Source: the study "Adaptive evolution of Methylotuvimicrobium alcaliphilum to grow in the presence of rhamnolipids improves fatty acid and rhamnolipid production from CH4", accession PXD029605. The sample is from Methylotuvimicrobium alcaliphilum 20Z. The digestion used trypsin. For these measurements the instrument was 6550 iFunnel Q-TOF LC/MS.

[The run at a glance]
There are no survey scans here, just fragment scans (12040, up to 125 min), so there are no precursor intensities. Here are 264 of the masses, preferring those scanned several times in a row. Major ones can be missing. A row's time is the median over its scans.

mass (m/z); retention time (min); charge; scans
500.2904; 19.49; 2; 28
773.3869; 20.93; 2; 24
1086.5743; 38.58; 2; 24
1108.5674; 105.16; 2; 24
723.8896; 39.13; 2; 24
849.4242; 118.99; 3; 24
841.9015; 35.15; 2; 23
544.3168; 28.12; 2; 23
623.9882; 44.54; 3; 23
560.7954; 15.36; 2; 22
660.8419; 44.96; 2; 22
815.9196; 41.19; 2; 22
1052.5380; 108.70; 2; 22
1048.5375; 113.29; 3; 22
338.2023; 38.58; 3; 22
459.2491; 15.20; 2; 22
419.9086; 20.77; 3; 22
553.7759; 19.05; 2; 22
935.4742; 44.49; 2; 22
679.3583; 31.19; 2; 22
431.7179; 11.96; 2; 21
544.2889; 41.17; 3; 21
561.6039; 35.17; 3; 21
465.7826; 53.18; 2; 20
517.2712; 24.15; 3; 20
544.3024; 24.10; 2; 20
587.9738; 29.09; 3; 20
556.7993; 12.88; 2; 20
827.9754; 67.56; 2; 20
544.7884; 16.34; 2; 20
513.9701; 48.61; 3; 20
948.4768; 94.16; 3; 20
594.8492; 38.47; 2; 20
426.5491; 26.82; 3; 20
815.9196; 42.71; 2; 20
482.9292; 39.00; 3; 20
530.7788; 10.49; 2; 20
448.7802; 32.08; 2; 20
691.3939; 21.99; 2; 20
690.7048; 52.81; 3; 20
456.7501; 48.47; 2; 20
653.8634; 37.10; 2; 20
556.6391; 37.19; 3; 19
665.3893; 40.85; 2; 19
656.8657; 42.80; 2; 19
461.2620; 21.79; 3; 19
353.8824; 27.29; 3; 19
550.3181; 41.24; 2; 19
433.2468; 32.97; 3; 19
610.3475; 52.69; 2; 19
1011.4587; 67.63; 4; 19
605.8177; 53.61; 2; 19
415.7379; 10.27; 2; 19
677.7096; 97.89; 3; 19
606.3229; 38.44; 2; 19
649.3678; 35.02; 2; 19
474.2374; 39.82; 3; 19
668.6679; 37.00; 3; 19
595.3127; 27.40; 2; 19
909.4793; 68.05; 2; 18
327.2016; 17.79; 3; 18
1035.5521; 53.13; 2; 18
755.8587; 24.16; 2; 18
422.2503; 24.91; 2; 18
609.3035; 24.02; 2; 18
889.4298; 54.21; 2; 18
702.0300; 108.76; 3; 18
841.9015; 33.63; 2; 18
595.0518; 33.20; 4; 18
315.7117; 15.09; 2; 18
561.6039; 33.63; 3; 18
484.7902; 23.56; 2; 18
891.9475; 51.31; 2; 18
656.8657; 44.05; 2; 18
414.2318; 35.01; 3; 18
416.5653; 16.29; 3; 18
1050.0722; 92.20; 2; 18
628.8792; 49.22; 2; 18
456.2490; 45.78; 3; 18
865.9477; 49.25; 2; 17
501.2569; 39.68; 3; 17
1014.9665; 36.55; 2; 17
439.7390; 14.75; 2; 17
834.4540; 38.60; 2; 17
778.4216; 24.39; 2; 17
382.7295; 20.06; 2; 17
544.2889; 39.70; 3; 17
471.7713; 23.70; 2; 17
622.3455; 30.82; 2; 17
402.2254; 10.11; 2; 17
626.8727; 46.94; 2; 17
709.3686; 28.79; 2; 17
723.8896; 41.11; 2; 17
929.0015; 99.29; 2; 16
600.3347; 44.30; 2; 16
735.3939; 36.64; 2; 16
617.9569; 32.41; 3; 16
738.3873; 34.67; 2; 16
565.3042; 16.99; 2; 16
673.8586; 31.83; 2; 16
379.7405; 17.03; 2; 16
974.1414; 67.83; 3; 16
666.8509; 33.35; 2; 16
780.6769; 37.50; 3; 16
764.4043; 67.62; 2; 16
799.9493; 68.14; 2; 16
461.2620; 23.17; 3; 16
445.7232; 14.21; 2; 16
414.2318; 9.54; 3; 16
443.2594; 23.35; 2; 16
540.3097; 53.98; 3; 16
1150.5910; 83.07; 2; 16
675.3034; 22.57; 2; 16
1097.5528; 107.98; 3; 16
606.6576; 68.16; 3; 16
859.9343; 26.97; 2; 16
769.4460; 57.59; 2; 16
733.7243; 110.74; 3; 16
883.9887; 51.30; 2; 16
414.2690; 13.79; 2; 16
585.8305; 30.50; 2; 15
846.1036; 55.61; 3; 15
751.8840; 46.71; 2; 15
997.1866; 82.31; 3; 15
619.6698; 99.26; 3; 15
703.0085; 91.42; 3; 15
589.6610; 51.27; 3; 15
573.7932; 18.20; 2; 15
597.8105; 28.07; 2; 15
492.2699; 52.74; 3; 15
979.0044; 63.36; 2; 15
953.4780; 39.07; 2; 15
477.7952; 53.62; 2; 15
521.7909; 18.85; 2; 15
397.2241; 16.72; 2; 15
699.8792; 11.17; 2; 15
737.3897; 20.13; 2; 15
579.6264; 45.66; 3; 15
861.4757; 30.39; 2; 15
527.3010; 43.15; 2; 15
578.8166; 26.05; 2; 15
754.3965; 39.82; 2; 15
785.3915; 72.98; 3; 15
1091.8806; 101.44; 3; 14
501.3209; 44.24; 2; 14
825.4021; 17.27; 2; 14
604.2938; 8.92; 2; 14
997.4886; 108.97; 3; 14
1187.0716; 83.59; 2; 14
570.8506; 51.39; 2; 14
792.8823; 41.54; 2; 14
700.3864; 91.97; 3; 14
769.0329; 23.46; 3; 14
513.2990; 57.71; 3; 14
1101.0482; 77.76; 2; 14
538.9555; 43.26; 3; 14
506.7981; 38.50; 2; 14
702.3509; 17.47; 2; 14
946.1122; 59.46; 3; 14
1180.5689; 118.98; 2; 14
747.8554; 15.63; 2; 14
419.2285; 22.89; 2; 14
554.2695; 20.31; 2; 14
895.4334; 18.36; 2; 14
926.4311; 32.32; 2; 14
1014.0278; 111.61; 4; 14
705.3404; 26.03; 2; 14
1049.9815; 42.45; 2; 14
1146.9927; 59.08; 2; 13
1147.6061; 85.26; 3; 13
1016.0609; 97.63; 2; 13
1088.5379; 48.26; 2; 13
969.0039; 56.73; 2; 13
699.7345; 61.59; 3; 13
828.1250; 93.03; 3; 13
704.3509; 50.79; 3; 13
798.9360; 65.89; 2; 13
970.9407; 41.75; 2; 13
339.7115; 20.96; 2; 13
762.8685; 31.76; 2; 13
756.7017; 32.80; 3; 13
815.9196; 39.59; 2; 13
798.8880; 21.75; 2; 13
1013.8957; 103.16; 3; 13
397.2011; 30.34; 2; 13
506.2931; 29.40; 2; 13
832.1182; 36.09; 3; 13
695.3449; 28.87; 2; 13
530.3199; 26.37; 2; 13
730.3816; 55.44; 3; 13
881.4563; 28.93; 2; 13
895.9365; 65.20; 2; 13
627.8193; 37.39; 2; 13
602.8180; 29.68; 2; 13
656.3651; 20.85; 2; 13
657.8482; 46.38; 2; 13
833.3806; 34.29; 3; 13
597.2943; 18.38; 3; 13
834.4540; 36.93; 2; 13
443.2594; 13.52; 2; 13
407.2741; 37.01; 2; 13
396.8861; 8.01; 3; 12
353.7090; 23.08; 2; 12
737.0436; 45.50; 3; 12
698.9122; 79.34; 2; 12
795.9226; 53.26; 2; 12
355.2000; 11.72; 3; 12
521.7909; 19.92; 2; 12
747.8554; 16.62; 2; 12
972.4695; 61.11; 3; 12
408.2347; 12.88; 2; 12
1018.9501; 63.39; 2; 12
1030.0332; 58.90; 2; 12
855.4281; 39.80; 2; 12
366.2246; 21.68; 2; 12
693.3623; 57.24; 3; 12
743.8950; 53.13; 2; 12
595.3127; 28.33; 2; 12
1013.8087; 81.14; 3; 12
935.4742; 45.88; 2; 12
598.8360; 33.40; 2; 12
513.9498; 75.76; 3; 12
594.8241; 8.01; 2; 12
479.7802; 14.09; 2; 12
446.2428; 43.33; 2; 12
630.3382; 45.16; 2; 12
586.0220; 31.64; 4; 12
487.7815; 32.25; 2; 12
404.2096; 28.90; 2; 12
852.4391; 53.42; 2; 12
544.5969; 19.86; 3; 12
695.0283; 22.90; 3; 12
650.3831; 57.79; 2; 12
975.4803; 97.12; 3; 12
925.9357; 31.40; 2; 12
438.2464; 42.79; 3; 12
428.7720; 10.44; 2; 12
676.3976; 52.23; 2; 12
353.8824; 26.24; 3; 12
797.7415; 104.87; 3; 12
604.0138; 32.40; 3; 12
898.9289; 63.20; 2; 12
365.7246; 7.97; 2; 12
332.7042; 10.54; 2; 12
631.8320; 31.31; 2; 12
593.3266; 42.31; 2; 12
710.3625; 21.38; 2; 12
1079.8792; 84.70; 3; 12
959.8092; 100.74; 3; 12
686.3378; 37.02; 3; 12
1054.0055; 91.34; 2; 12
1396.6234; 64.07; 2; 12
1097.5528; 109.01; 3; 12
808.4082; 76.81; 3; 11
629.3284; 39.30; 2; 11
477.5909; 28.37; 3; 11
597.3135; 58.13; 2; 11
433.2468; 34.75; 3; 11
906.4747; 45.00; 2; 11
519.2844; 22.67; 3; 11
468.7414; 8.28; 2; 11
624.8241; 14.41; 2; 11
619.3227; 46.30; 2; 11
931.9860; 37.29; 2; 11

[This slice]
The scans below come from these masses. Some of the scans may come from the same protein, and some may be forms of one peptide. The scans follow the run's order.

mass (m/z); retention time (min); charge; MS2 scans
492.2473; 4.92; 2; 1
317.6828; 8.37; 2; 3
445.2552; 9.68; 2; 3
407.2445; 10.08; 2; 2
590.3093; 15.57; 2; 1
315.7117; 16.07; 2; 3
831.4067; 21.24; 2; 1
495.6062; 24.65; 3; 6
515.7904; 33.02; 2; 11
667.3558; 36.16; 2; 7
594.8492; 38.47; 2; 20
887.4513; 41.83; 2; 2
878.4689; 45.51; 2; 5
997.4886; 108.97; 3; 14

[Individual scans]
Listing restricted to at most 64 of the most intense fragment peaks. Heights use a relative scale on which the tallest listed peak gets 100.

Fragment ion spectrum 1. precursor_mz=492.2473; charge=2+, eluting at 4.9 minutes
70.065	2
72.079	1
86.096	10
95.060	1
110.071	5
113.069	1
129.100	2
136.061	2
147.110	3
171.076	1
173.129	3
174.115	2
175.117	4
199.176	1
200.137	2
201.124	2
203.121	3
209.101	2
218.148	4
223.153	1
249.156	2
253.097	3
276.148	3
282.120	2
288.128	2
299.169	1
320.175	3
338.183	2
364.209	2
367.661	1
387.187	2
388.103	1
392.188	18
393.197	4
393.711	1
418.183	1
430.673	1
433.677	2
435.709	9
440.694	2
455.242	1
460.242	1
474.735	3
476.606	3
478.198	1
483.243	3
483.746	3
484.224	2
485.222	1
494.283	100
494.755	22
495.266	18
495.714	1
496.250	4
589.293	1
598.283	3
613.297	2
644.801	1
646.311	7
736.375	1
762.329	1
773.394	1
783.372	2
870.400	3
Top candidate: ISHGEGVER (0.99)
Matched peaks:
72.079  imm(V)
86.096  imm(L/I)
110.071  imm(H)
173.129  a(2)
175.117  y(1)
201.124  b(2)
282.120  internal-SHG
320.175  b(3)-H2O
338.183  b(3)
392.188  y(7)(2+)
435.709  y(8)(2+)
460.242  y(4)
483.243  precursor-H2O(2+)
483.746  precursor-H2O(2+) isotope
589.293  y(5)
646.311  y(6)
783.372  y(7)
870.400  y(8)

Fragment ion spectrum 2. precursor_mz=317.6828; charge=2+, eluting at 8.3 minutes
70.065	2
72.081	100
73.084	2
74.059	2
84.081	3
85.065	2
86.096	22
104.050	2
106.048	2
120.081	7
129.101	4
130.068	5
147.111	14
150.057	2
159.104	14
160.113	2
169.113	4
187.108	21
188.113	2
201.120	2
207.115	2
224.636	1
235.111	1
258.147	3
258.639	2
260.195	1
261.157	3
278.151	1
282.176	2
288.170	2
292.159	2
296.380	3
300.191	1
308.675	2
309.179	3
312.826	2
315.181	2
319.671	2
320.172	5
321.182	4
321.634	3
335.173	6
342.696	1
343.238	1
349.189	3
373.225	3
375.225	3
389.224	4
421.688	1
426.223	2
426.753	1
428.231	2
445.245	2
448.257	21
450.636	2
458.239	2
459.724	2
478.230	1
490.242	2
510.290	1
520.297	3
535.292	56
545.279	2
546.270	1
Top candidate: no reliable match

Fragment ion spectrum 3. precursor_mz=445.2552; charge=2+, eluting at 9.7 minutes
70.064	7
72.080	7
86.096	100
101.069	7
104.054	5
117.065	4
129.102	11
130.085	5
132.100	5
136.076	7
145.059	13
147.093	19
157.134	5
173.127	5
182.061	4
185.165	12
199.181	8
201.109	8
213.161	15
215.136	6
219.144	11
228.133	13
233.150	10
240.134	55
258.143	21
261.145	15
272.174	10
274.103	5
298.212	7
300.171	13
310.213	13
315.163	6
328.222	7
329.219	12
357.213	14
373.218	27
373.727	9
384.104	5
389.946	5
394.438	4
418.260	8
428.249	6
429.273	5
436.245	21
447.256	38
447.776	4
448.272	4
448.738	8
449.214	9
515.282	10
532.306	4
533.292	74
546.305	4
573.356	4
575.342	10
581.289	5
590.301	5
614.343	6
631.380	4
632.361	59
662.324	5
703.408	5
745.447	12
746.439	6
Top candidate: unidentified

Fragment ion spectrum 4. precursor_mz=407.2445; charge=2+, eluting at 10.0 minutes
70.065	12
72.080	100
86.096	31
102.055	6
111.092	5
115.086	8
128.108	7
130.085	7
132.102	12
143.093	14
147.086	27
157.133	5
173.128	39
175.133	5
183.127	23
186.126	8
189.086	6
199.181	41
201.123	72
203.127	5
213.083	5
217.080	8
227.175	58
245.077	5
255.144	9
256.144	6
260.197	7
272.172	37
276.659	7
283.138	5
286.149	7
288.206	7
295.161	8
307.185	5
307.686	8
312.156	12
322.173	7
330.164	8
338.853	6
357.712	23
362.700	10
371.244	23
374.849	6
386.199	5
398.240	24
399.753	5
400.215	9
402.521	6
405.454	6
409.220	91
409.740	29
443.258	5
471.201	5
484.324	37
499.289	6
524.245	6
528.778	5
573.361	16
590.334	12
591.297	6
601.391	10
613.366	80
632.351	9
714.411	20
Top candidate: VTELVPR (0.99)
Matched peaks:
70.065  imm(P)
72.080  imm(V)
86.096  imm(L/I)
102.055  imm(E)
173.128  a(2)
201.123  b(2)
255.144  y(2)-NH3
272.172  y(2)
307.185  y(5)(2+)
312.156  b(3)-H2O
330.164  b(3)
357.712  y(6)(2+)
371.244  y(3)
398.240  precursor-H2O(2+)
443.258  b(4)
484.324  y(4)
613.366  y(5)
714.411  y(6)

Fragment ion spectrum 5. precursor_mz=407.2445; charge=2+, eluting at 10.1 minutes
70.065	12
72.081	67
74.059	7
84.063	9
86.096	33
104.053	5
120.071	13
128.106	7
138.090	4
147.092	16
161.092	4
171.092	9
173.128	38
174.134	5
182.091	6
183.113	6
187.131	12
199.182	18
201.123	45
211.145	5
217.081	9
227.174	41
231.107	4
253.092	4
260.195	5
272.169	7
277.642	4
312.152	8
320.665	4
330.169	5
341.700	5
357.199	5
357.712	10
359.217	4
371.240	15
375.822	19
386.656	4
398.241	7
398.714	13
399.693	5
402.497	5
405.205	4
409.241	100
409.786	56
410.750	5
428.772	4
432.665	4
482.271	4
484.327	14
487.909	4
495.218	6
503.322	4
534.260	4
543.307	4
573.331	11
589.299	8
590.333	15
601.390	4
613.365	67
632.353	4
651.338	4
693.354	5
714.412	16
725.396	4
Same precursor as scan 4 and at about the same time. The peaks in common include scan 4's b(2), b(3), y(2), y(3), y(4), y(5), y(6) and y(6)(2+).
Top candidate: VTELVPR (0.99)
Matched peaks:
70.065  imm(P)
72.081  imm(V)
74.059  imm(T)
86.096  imm(L/I)
173.128  a(2)
174.134  a(2) isotope
183.113  b(2)-H2O
201.123  b(2)
272.169  y(2)
312.152  b(3)-H2O
330.169  b(3)
357.712  y(6)(2+)
371.240  y(3)
398.241  precursor-H2O(2+)
484.327  y(4)
613.365  y(5)
714.412  y(6)

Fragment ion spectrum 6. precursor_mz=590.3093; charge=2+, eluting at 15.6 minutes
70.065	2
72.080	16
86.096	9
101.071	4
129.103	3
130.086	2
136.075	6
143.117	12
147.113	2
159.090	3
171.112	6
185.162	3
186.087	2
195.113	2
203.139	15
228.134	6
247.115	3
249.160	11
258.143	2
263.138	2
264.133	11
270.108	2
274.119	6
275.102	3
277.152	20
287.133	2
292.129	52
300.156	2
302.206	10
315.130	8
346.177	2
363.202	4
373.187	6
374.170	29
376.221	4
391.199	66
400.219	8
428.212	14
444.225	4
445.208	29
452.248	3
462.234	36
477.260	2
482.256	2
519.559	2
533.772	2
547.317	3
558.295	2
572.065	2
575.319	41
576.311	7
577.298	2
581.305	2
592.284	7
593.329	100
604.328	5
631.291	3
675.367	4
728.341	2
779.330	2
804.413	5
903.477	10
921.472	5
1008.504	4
Top candidate: LYVEAGTDIAK (0.90)
Matched peaks:
72.080  imm(V)
86.096  imm(L/I)
129.103  y(1)-H2O
130.086  y(1)-NH3
136.075  imm(Y)
147.113  y(1)
249.160  a(2)
277.152  b(2)
376.221  b(3)
452.248  y(9)(2+)
533.772  y(10)(2+)
547.317  y(5)
558.295  b(5)-H2O
576.311  b(5)
581.305  precursor-H2O(2+)
604.328  y(6)
675.367  y(7)
804.413  y(8)
903.477  y(9)

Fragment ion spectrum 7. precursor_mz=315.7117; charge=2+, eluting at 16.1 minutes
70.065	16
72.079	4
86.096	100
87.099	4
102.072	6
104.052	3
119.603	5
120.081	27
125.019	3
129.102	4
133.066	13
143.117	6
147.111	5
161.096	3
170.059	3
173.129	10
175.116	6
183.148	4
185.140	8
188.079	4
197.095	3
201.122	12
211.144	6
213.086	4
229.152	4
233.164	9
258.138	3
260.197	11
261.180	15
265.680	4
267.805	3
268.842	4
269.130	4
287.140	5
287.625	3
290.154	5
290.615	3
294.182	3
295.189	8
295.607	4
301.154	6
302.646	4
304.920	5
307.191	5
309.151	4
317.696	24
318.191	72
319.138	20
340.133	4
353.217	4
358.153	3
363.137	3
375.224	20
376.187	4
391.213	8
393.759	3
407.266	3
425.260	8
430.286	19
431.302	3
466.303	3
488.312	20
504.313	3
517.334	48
Top candidate: not identified

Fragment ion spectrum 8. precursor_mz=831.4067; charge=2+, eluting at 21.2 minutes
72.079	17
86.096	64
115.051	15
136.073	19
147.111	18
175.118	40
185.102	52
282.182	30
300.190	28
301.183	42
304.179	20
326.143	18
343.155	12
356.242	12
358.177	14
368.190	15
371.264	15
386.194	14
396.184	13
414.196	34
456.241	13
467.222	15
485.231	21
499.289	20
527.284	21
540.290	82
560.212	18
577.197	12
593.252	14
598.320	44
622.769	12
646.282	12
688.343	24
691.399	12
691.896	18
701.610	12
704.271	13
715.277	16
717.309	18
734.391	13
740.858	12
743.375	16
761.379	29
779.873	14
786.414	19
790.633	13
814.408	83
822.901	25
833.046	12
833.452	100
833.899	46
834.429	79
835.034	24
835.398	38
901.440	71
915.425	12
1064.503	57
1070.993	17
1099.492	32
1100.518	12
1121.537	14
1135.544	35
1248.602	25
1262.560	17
Top candidate: IADGGLAYSPEDAVQR (0.90)
Matched peaks:
72.079  imm(V)
86.096  imm(L/I)
136.073  imm(Y)
175.118  y(1)
396.184  b(5)-H2O
414.196  b(5)
499.289  a(6)
527.284  b(6)
598.320  b(7)
743.375  b(8)-H2O
761.379  b(8)
814.408  y(7)
822.901  precursor-NH3(2+)
901.440  y(8)
1064.503  y(9)
1135.544  y(10)
Probably co-isolated: VSLVYGQMNEPPGNR (2+), giving b(3) 300.190, y(5) 540.290, y(10) 1099.492, b(10) 1121.537, y(11) 1262.560

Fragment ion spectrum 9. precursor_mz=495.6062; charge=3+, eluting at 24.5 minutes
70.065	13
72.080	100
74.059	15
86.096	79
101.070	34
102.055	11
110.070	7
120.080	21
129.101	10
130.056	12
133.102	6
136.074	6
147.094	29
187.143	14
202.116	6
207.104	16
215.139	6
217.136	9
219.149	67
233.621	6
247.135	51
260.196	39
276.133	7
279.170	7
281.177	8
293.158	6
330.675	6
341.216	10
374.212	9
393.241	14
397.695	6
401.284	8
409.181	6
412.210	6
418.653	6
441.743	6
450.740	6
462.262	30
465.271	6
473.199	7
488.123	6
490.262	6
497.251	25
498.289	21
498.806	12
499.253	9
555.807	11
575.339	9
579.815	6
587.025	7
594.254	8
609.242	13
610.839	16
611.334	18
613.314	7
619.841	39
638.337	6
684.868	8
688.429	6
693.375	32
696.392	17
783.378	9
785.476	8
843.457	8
Top candidate: VFQTHSPIISDIK (0.99)
Matched peaks:
70.065  imm(P)
72.080  imm(V)
74.059  y(1)(2+)
86.096  imm(L/I)
101.070  imm(Q)
110.070  imm(H)
120.080  imm(F)
129.101  y(1)-H2O
219.149  a(2)
260.196  y(2)
276.133  internal-FQ
279.170  y(5)-H2O(2+)
393.241  y(7)(2+)
462.262  y(4)
555.807  b(10)(2+)
575.339  y(5)
610.839  y(11)-H2O(2+)
611.334  y(11)-NH3(2+)
613.314  b(5)
619.841  y(11)(2+)
684.868  y(12)-NH3(2+)
688.429  y(6)
693.375  y(12)(2+)
785.476  y(7)

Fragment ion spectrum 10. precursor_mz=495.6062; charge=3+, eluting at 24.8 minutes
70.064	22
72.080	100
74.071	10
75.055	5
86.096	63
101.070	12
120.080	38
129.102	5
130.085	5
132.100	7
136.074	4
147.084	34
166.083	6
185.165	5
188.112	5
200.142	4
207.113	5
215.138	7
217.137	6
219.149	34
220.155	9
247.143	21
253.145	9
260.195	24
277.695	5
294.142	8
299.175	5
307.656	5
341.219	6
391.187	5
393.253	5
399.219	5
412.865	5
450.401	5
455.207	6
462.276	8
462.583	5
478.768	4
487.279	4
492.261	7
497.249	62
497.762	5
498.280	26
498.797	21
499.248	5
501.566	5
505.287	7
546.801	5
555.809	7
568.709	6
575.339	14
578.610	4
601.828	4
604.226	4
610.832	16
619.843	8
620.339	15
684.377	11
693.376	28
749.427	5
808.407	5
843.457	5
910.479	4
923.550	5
Same precursor as scan 9 and at about the same time. Shared peaks include that scan's b(10)(2+), y(2), y(5), y(11)(2+) and y(12)(2+).
Top candidate: VFQTHSPIISDIK (0.99)
Matched peaks:
70.064  imm(P)
72.080  imm(V)
86.096  imm(L/I)
101.070  imm(Q)
120.080  imm(F)
129.102  y(1)-H2O
130.085  y(1)-NH3
188.112  y(3)(2+)
219.149  a(2)
247.143  b(2)
260.195  y(2)
462.583  y(12)(3+)
505.287  y(9)(2+)
546.801  b(10)-H2O(2+)
555.809  b(10)(2+)
575.339  y(5)
610.832  y(11)-H2O(2+)
619.843  y(11)(2+)
684.377  y(12)-H2O(2+)
693.376  y(12)(2+)
910.479  b(8)

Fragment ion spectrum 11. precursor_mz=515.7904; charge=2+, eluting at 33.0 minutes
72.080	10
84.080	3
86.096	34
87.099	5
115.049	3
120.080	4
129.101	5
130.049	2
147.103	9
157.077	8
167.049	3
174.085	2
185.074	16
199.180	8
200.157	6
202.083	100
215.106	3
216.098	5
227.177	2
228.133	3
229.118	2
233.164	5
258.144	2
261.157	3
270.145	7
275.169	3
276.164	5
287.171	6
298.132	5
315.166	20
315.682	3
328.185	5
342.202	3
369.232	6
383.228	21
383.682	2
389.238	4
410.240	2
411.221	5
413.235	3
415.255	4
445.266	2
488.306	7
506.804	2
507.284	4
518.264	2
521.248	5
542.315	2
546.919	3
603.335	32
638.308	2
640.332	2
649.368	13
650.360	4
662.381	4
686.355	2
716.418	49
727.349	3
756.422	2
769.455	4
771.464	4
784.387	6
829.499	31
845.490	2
Top candidate: SNIIDVLEK (0.99)
Matched peaks:
72.080  imm(V)
84.080  imm(K-NH3)
86.096  imm(L/I)
87.099  imm(L/I) isotope
129.101  y(1)-H2O
174.085  a(2)
199.180  internal-II-CO
202.083  b(2)
227.177  internal-II
228.133  internal-NI
229.118  internal-ID
258.144  y(2)-H2O
287.171  a(3)
315.166  b(3)
328.185  internal-IDV
342.202  internal-IID
389.238  y(3)
410.240  b(4)-H2O
411.221  b(4)-NH3
415.255  y(7)(2+)
488.306  y(4)
507.284  precursor-NH3(2+)
603.335  y(5)
716.418  y(6)
829.499  y(7)

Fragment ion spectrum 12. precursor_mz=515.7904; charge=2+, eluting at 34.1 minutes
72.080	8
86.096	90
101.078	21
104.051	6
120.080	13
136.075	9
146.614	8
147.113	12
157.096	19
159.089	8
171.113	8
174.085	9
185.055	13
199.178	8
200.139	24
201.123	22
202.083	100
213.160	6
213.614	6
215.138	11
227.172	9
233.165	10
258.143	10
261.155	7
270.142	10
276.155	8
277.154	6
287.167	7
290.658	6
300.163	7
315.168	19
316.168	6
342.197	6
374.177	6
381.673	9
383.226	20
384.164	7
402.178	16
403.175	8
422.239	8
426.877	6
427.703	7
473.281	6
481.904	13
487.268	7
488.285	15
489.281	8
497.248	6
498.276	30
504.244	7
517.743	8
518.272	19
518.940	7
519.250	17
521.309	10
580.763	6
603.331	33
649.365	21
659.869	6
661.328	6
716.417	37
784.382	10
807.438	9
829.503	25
Same precursor as scan 11. Recurring here: scan 11's b(2), b(3), y(5), y(6) and y(7).
Top candidate: SNIIDVLEK (0.99)
Matched peaks:
72.080  imm(V)
86.096  imm(L/I)
147.113  y(1)
174.085  a(2)
185.055  b(2)-NH3
202.083  b(2)
213.160  internal-VL
258.143  y(2)-H2O
276.155  y(2)
287.167  a(3)
315.168  b(3)
603.331  y(5)
716.417  y(6)
829.503  y(7)

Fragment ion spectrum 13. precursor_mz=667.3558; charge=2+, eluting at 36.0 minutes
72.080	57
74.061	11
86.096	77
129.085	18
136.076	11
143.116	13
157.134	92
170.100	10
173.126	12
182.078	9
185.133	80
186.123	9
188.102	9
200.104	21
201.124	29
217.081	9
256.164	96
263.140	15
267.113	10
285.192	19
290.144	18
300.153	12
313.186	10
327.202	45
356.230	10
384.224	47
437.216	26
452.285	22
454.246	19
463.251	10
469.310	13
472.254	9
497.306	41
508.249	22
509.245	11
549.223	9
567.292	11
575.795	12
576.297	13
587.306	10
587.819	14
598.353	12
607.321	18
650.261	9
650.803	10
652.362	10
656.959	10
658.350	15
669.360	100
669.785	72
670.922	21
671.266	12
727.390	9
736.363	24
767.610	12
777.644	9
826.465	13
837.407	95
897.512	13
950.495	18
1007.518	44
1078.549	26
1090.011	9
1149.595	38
Top candidate: AIAAGITEVAFDR (0.99)
Matched peaks:
72.080  imm(V)
74.061  imm(T)
86.096  imm(L/I)
157.134  a(2)
200.104  internal-AAG
256.164  b(3)
290.144  y(2)
300.153  internal-EVA
313.186  internal-IAAG
327.202  b(4)
356.230  a(5)
384.224  b(5)
437.216  y(3)
469.310  a(6)
497.306  b(6)
508.249  y(4)
598.353  b(7)
607.321  y(5)
658.350  precursor-H2O(2+)
727.390  b(8)
736.363  y(6)
826.465  b(9)
837.407  y(7)
897.512  b(10)
950.495  y(8)
1007.518  y(9)
1078.549  y(10)
1149.595  y(11)

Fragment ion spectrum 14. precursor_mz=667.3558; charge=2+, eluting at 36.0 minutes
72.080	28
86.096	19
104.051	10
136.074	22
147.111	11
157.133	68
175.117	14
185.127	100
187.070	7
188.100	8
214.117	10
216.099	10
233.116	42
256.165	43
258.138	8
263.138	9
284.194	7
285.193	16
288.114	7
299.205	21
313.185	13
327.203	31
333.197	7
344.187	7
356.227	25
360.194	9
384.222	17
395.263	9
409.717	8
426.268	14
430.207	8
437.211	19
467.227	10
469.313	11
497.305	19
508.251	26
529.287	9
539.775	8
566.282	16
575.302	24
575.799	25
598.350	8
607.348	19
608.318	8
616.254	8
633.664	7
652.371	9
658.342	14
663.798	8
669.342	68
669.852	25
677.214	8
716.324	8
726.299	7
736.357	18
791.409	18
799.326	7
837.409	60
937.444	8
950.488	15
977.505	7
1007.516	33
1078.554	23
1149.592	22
The same precursor as scan 13 and at about the same time. Recurring here: that scan's y(3), y(4), y(6), y(7), y(8), y(9), y(10) and y(11).
Top candidate: AIAAGITEVAFDR (0.99)
Matched peaks:
72.080  imm(V)
86.096  imm(L/I)
157.133  a(2)
175.117  y(1)
185.127  b(2)
256.165  b(3)
299.205  a(4)
313.185  internal-IAAG
327.203  b(4)
356.227  a(5)
384.222  b(5)
437.211  y(3)
467.227  y(8)-NH3(2+)
469.313  a(6)
497.305  b(6)
508.251  y(4)
539.775  y(10)(2+)
566.282  y(11)-H2O(2+)
575.302  y(11)(2+)
575.799  y(11)(2+) isotope
598.350  b(7)
658.342  precursor-H2O(2+)
736.357  y(6)
837.409  y(7)
950.488  y(8)
1007.516  y(9)
1078.554  y(10)
1149.592  y(11)

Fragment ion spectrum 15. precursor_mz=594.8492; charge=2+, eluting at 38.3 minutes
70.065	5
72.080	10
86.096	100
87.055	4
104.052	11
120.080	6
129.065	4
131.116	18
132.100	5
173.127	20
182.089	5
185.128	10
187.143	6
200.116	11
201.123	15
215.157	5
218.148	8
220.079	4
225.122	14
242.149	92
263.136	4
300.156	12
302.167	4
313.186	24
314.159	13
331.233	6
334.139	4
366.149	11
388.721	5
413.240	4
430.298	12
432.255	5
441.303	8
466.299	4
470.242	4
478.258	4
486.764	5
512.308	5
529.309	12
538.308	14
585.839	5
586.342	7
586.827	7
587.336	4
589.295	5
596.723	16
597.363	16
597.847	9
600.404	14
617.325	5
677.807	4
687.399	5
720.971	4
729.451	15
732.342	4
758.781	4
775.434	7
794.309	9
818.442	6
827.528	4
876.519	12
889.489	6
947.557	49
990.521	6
Top candidate: IQAFEGIVIAK (0.99)
Matched peaks:
72.080  imm(V)
86.096  imm(L/I)
120.080  imm(F)
185.128  internal-IA
201.123  y(2)-NH3
218.148  y(2)
225.122  b(2)-NH3
242.149  b(2)
300.156  internal-EGI
313.186  b(3)
331.233  y(3)
334.139  internal-FEG
430.298  y(4)
529.309  y(10)-H2O(2+)
538.308  y(10)(2+)
585.839  precursor-H2O(2+)
586.342  precursor-NH3(2+)
589.295  b(5)
600.404  y(6)
729.451  y(7)
876.519  y(8)
947.557  y(9)

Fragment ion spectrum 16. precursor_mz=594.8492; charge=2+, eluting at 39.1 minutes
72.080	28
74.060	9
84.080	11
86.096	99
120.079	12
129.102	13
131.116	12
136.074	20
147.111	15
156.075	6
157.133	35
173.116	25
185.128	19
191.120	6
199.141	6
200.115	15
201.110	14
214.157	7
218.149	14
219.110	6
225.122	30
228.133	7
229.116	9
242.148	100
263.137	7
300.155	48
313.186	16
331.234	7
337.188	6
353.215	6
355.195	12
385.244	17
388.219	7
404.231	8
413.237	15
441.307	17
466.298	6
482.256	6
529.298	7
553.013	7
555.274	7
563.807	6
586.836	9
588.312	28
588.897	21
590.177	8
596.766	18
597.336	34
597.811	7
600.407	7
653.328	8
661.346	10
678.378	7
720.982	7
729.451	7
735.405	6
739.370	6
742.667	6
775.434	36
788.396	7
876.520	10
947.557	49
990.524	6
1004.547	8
Same precursor as scan 15. Shared peaks include that scan's b(2), b(3), y(2), y(3), y(6), y(7), y(8) and y(9).
Top candidate: IQAFEGIVIAK (0.99)
Matched peaks:
72.080  imm(V)
84.080  imm(K-NH3)
86.096  imm(L/I)
120.079  imm(F)
129.102  y(1)-H2O
147.111  y(1)
214.157  a(2)
218.149  y(2)
225.122  b(2)-NH3
242.148  b(2)
300.155  internal-EGI
313.186  b(3)
331.234  y(3)
529.298  y(10)-H2O(2+)
600.407  y(6)
729.451  y(7)
876.520  y(8)
947.557  y(9)

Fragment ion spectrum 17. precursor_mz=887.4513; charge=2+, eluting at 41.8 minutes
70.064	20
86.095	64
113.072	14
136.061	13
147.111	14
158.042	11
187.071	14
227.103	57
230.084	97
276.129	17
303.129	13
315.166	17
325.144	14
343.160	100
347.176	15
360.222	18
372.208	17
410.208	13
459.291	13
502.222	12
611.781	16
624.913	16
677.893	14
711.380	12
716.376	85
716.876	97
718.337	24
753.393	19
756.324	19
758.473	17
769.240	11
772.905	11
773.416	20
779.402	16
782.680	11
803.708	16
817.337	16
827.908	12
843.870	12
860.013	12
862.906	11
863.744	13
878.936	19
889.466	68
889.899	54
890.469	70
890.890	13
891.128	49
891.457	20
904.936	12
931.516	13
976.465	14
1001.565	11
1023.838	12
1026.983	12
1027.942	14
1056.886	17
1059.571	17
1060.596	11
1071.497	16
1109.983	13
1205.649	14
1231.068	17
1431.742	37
Top candidate: NDIPEFGAGDTVVVNVK (0.99)
Matched peaks:
70.064  imm(P)
86.095  imm(L/I)
147.111  y(1)
315.166  a(3)
343.160  b(3)
360.222  y(3)
459.291  y(4)
716.376  y(14)(2+)
716.876  y(14)(2+) isotope
756.324  b(7)-NH3
758.473  y(7)
878.936  precursor-NH3(2+)
1001.565  y(10)
1205.649  y(12)
1431.742  y(14)

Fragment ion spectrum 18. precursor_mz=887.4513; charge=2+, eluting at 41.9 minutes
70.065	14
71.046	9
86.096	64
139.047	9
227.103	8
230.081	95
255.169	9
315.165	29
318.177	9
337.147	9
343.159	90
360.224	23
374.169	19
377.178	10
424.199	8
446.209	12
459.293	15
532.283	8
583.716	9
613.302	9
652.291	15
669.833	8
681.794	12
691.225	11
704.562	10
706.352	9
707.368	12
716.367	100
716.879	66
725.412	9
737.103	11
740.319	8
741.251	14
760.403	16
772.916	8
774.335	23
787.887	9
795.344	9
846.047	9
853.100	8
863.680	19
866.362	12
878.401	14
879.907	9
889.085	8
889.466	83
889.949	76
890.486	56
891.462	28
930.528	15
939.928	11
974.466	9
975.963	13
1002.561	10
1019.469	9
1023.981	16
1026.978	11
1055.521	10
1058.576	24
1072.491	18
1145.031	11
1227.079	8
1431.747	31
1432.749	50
Same precursor as scan 17 and at about the same time. Recurring here: that scan's b(3), y(3), y(4), y(14) and y(14)(2+).
Top candidate: NDIPEFGAGDTVVVNVK (0.90)
Matched peaks:
70.065  imm(P)
86.096  imm(L/I)
230.081  b(2)
315.165  a(3)
343.159  b(3)
360.224  y(3)
374.169  internal-PEF
459.293  y(4)
707.368  y(14)-H2O(2+)
716.367  y(14)(2+)
772.916  y(15)(2+)
930.528  y(9)
1058.576  y(11)
1431.747  y(14)
1432.749  y(14) isotope

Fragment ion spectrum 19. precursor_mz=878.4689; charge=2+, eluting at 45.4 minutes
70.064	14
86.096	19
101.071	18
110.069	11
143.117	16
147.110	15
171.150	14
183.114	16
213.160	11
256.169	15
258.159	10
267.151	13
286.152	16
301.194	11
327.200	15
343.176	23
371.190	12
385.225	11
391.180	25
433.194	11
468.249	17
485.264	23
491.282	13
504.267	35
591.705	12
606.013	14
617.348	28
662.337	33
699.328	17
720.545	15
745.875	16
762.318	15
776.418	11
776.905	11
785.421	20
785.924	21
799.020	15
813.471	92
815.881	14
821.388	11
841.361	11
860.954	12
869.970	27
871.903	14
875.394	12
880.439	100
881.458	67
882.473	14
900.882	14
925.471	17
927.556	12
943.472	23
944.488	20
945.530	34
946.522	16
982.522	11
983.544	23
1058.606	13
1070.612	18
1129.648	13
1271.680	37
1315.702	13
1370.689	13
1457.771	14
Top candidate: SVLNASNSGIPVILDEK (0.90)
Matched peaks:
70.064  imm(P)
86.096  imm(L/I)
147.110  y(1)
391.180  y(3)
468.249  b(5)-NH3
485.264  b(5)
504.267  y(4)
617.348  y(5)
776.418  y(15)-H2O(2+)
776.905  y(15)-NH3(2+)
785.421  y(15)(2+)
785.924  y(15)(2+) isotope
813.471  y(7)
869.970  precursor-NH3(2+)
925.471  b(10)-H2O
943.472  b(10)
1070.612  y(10)
1271.680  y(12)
Probably co-isolated: VVGADGEALGIISIDEAK (2+), giving b(4) 327.200, y(6) 662.337, b(8) 699.328, b(11) 982.522, y(10) 1058.606, y(11) 1129.648, y(13) 1315.702

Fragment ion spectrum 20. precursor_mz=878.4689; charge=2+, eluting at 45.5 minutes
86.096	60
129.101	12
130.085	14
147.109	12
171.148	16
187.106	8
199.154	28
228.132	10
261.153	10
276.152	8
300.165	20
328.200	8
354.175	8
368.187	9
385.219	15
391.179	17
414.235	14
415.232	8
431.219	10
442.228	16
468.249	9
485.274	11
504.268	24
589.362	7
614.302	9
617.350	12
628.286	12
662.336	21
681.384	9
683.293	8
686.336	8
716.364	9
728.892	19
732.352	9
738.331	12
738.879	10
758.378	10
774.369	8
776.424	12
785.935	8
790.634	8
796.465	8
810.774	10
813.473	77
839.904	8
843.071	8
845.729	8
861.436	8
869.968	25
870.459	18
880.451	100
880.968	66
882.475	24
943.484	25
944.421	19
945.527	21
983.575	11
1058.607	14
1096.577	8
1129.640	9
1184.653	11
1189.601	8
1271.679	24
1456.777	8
The same precursor as scan 19 and at about the same time. The peaks in common include scan 19's b(5), b(10), y(3), y(4), y(5), y(7) and y(12).
Top candidate: SVLNASNSGIPVILDEK (0.90)
Matched peaks:
86.096  imm(L/I)
129.101  y(1)-H2O
130.085  y(1)-NH3
187.106  b(2)
276.152  y(2)
391.179  y(3)
414.235  b(4)
468.249  b(5)-NH3
485.274  b(5)
504.268  y(4)
617.350  y(5)
686.336  b(7)
728.892  y(14)(2+)
776.424  y(15)-H2O(2+)
813.473  y(7)
869.968  precursor-NH3(2+)
943.484  b(10)
983.575  y(9)
1184.653  y(11)
1271.679  y(12)
1456.777  y(14)

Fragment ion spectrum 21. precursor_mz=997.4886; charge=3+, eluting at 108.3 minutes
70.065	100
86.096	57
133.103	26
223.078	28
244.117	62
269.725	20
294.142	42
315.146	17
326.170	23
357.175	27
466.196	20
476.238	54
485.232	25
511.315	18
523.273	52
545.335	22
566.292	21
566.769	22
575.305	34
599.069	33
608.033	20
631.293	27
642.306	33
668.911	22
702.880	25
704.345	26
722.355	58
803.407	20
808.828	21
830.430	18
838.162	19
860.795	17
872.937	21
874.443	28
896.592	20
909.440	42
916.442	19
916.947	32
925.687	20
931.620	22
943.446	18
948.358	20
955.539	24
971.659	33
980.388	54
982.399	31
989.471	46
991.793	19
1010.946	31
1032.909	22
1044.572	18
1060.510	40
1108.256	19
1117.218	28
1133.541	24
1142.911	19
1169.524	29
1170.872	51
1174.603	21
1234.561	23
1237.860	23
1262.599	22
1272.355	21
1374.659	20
Top candidate: TPEQVSVDYIELSLNELADAVEVVDDK (0.90)
Matched peaks:
70.065  imm(P)
86.096  imm(L/I)
357.175  internal-EQV
476.238  y(4)
575.305  y(5)
642.306  b(6)
704.345  y(6)
803.407  y(7)
874.443  y(8)
989.471  y(9)
1060.510  y(10)
1374.659  b(12)

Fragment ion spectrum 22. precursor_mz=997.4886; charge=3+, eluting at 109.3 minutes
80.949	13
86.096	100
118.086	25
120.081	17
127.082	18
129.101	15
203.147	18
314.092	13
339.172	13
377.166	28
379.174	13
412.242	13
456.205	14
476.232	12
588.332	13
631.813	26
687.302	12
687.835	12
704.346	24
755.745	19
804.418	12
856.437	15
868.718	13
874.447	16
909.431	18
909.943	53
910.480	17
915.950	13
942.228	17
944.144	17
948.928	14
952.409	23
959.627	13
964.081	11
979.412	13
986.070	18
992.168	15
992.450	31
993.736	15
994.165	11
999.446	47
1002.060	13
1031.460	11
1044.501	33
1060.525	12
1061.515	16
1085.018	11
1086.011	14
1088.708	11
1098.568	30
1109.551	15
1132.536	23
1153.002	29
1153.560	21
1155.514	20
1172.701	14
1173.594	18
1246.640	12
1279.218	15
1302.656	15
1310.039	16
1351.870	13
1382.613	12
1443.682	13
The same precursor as scan 21. Recurring here: scan 21's y(4), y(6), y(8) and y(10).
Top candidate: TPEQVSVDYIELSLNELADAVEVVDDK (0.90)
Matched peaks:
86.096  imm(L/I)
129.101  y(1)-H2O
377.166  y(3)
456.205  b(4)
476.232  y(4)
704.346  y(6)
856.437  y(8)-H2O
874.447  y(8)
1060.525  y(10)
1132.536  b(10)
1173.594  y(11)
1302.656  y(12)
1443.682  b(13)-H2O

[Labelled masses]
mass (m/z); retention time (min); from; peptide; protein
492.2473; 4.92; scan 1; ISHGEGVER; rplS
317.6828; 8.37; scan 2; no label; -
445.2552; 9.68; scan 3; no label; -
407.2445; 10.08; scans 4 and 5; VTELVPR; Periplasmic chaperone PpiD (G4T2I1)
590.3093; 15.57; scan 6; LYVEAGTDIAK; mtkA
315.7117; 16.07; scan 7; no label; -
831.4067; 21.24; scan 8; IADGGLAYSPEDAVQR; mtkA
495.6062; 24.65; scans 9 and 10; VFQTHSPIISDIK; rplS
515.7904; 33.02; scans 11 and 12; SNIIDVLEK; rplS
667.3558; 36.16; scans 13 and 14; AIAAGITEVAFDR; rplR
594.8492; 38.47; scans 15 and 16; IQAFEGIVIAK; rplS
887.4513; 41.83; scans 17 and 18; NDIPEFGAGDTVVVNVK; rplS
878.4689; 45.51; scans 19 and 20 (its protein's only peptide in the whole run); SVLNASNSGIPVILDEK; minD (rests on one peptide)
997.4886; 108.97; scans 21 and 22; TPEQVSVDYIELSLNELADAVEVVDDK; Periplasmic chaperone PpiD (G4T2I1)

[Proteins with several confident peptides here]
- Scans 1, 9, 10, 11, 12, 15, 16, 17 and 18: 5 peptides of Large ribosomal subunit protein bL19 (rplS, G4T228). These scans cover residues 2-10, 15-31, 40-50 and 64-85 of its 114 residues.
- Scans 4, 5, 21 and 22: 2 peptides of Periplasmic chaperone PpiD (MEALZ_3044, G4T2I1). These scans cover residues 214-240 and 351-357 of its 620 residues.
- Scans 6 and 8: 2 peptides of Succinate--CoA ligase [ADP-forming] subunit beta (mtkA, G4T3S5). These scans cover residues 19-34 and 96-106 of its 393 residues.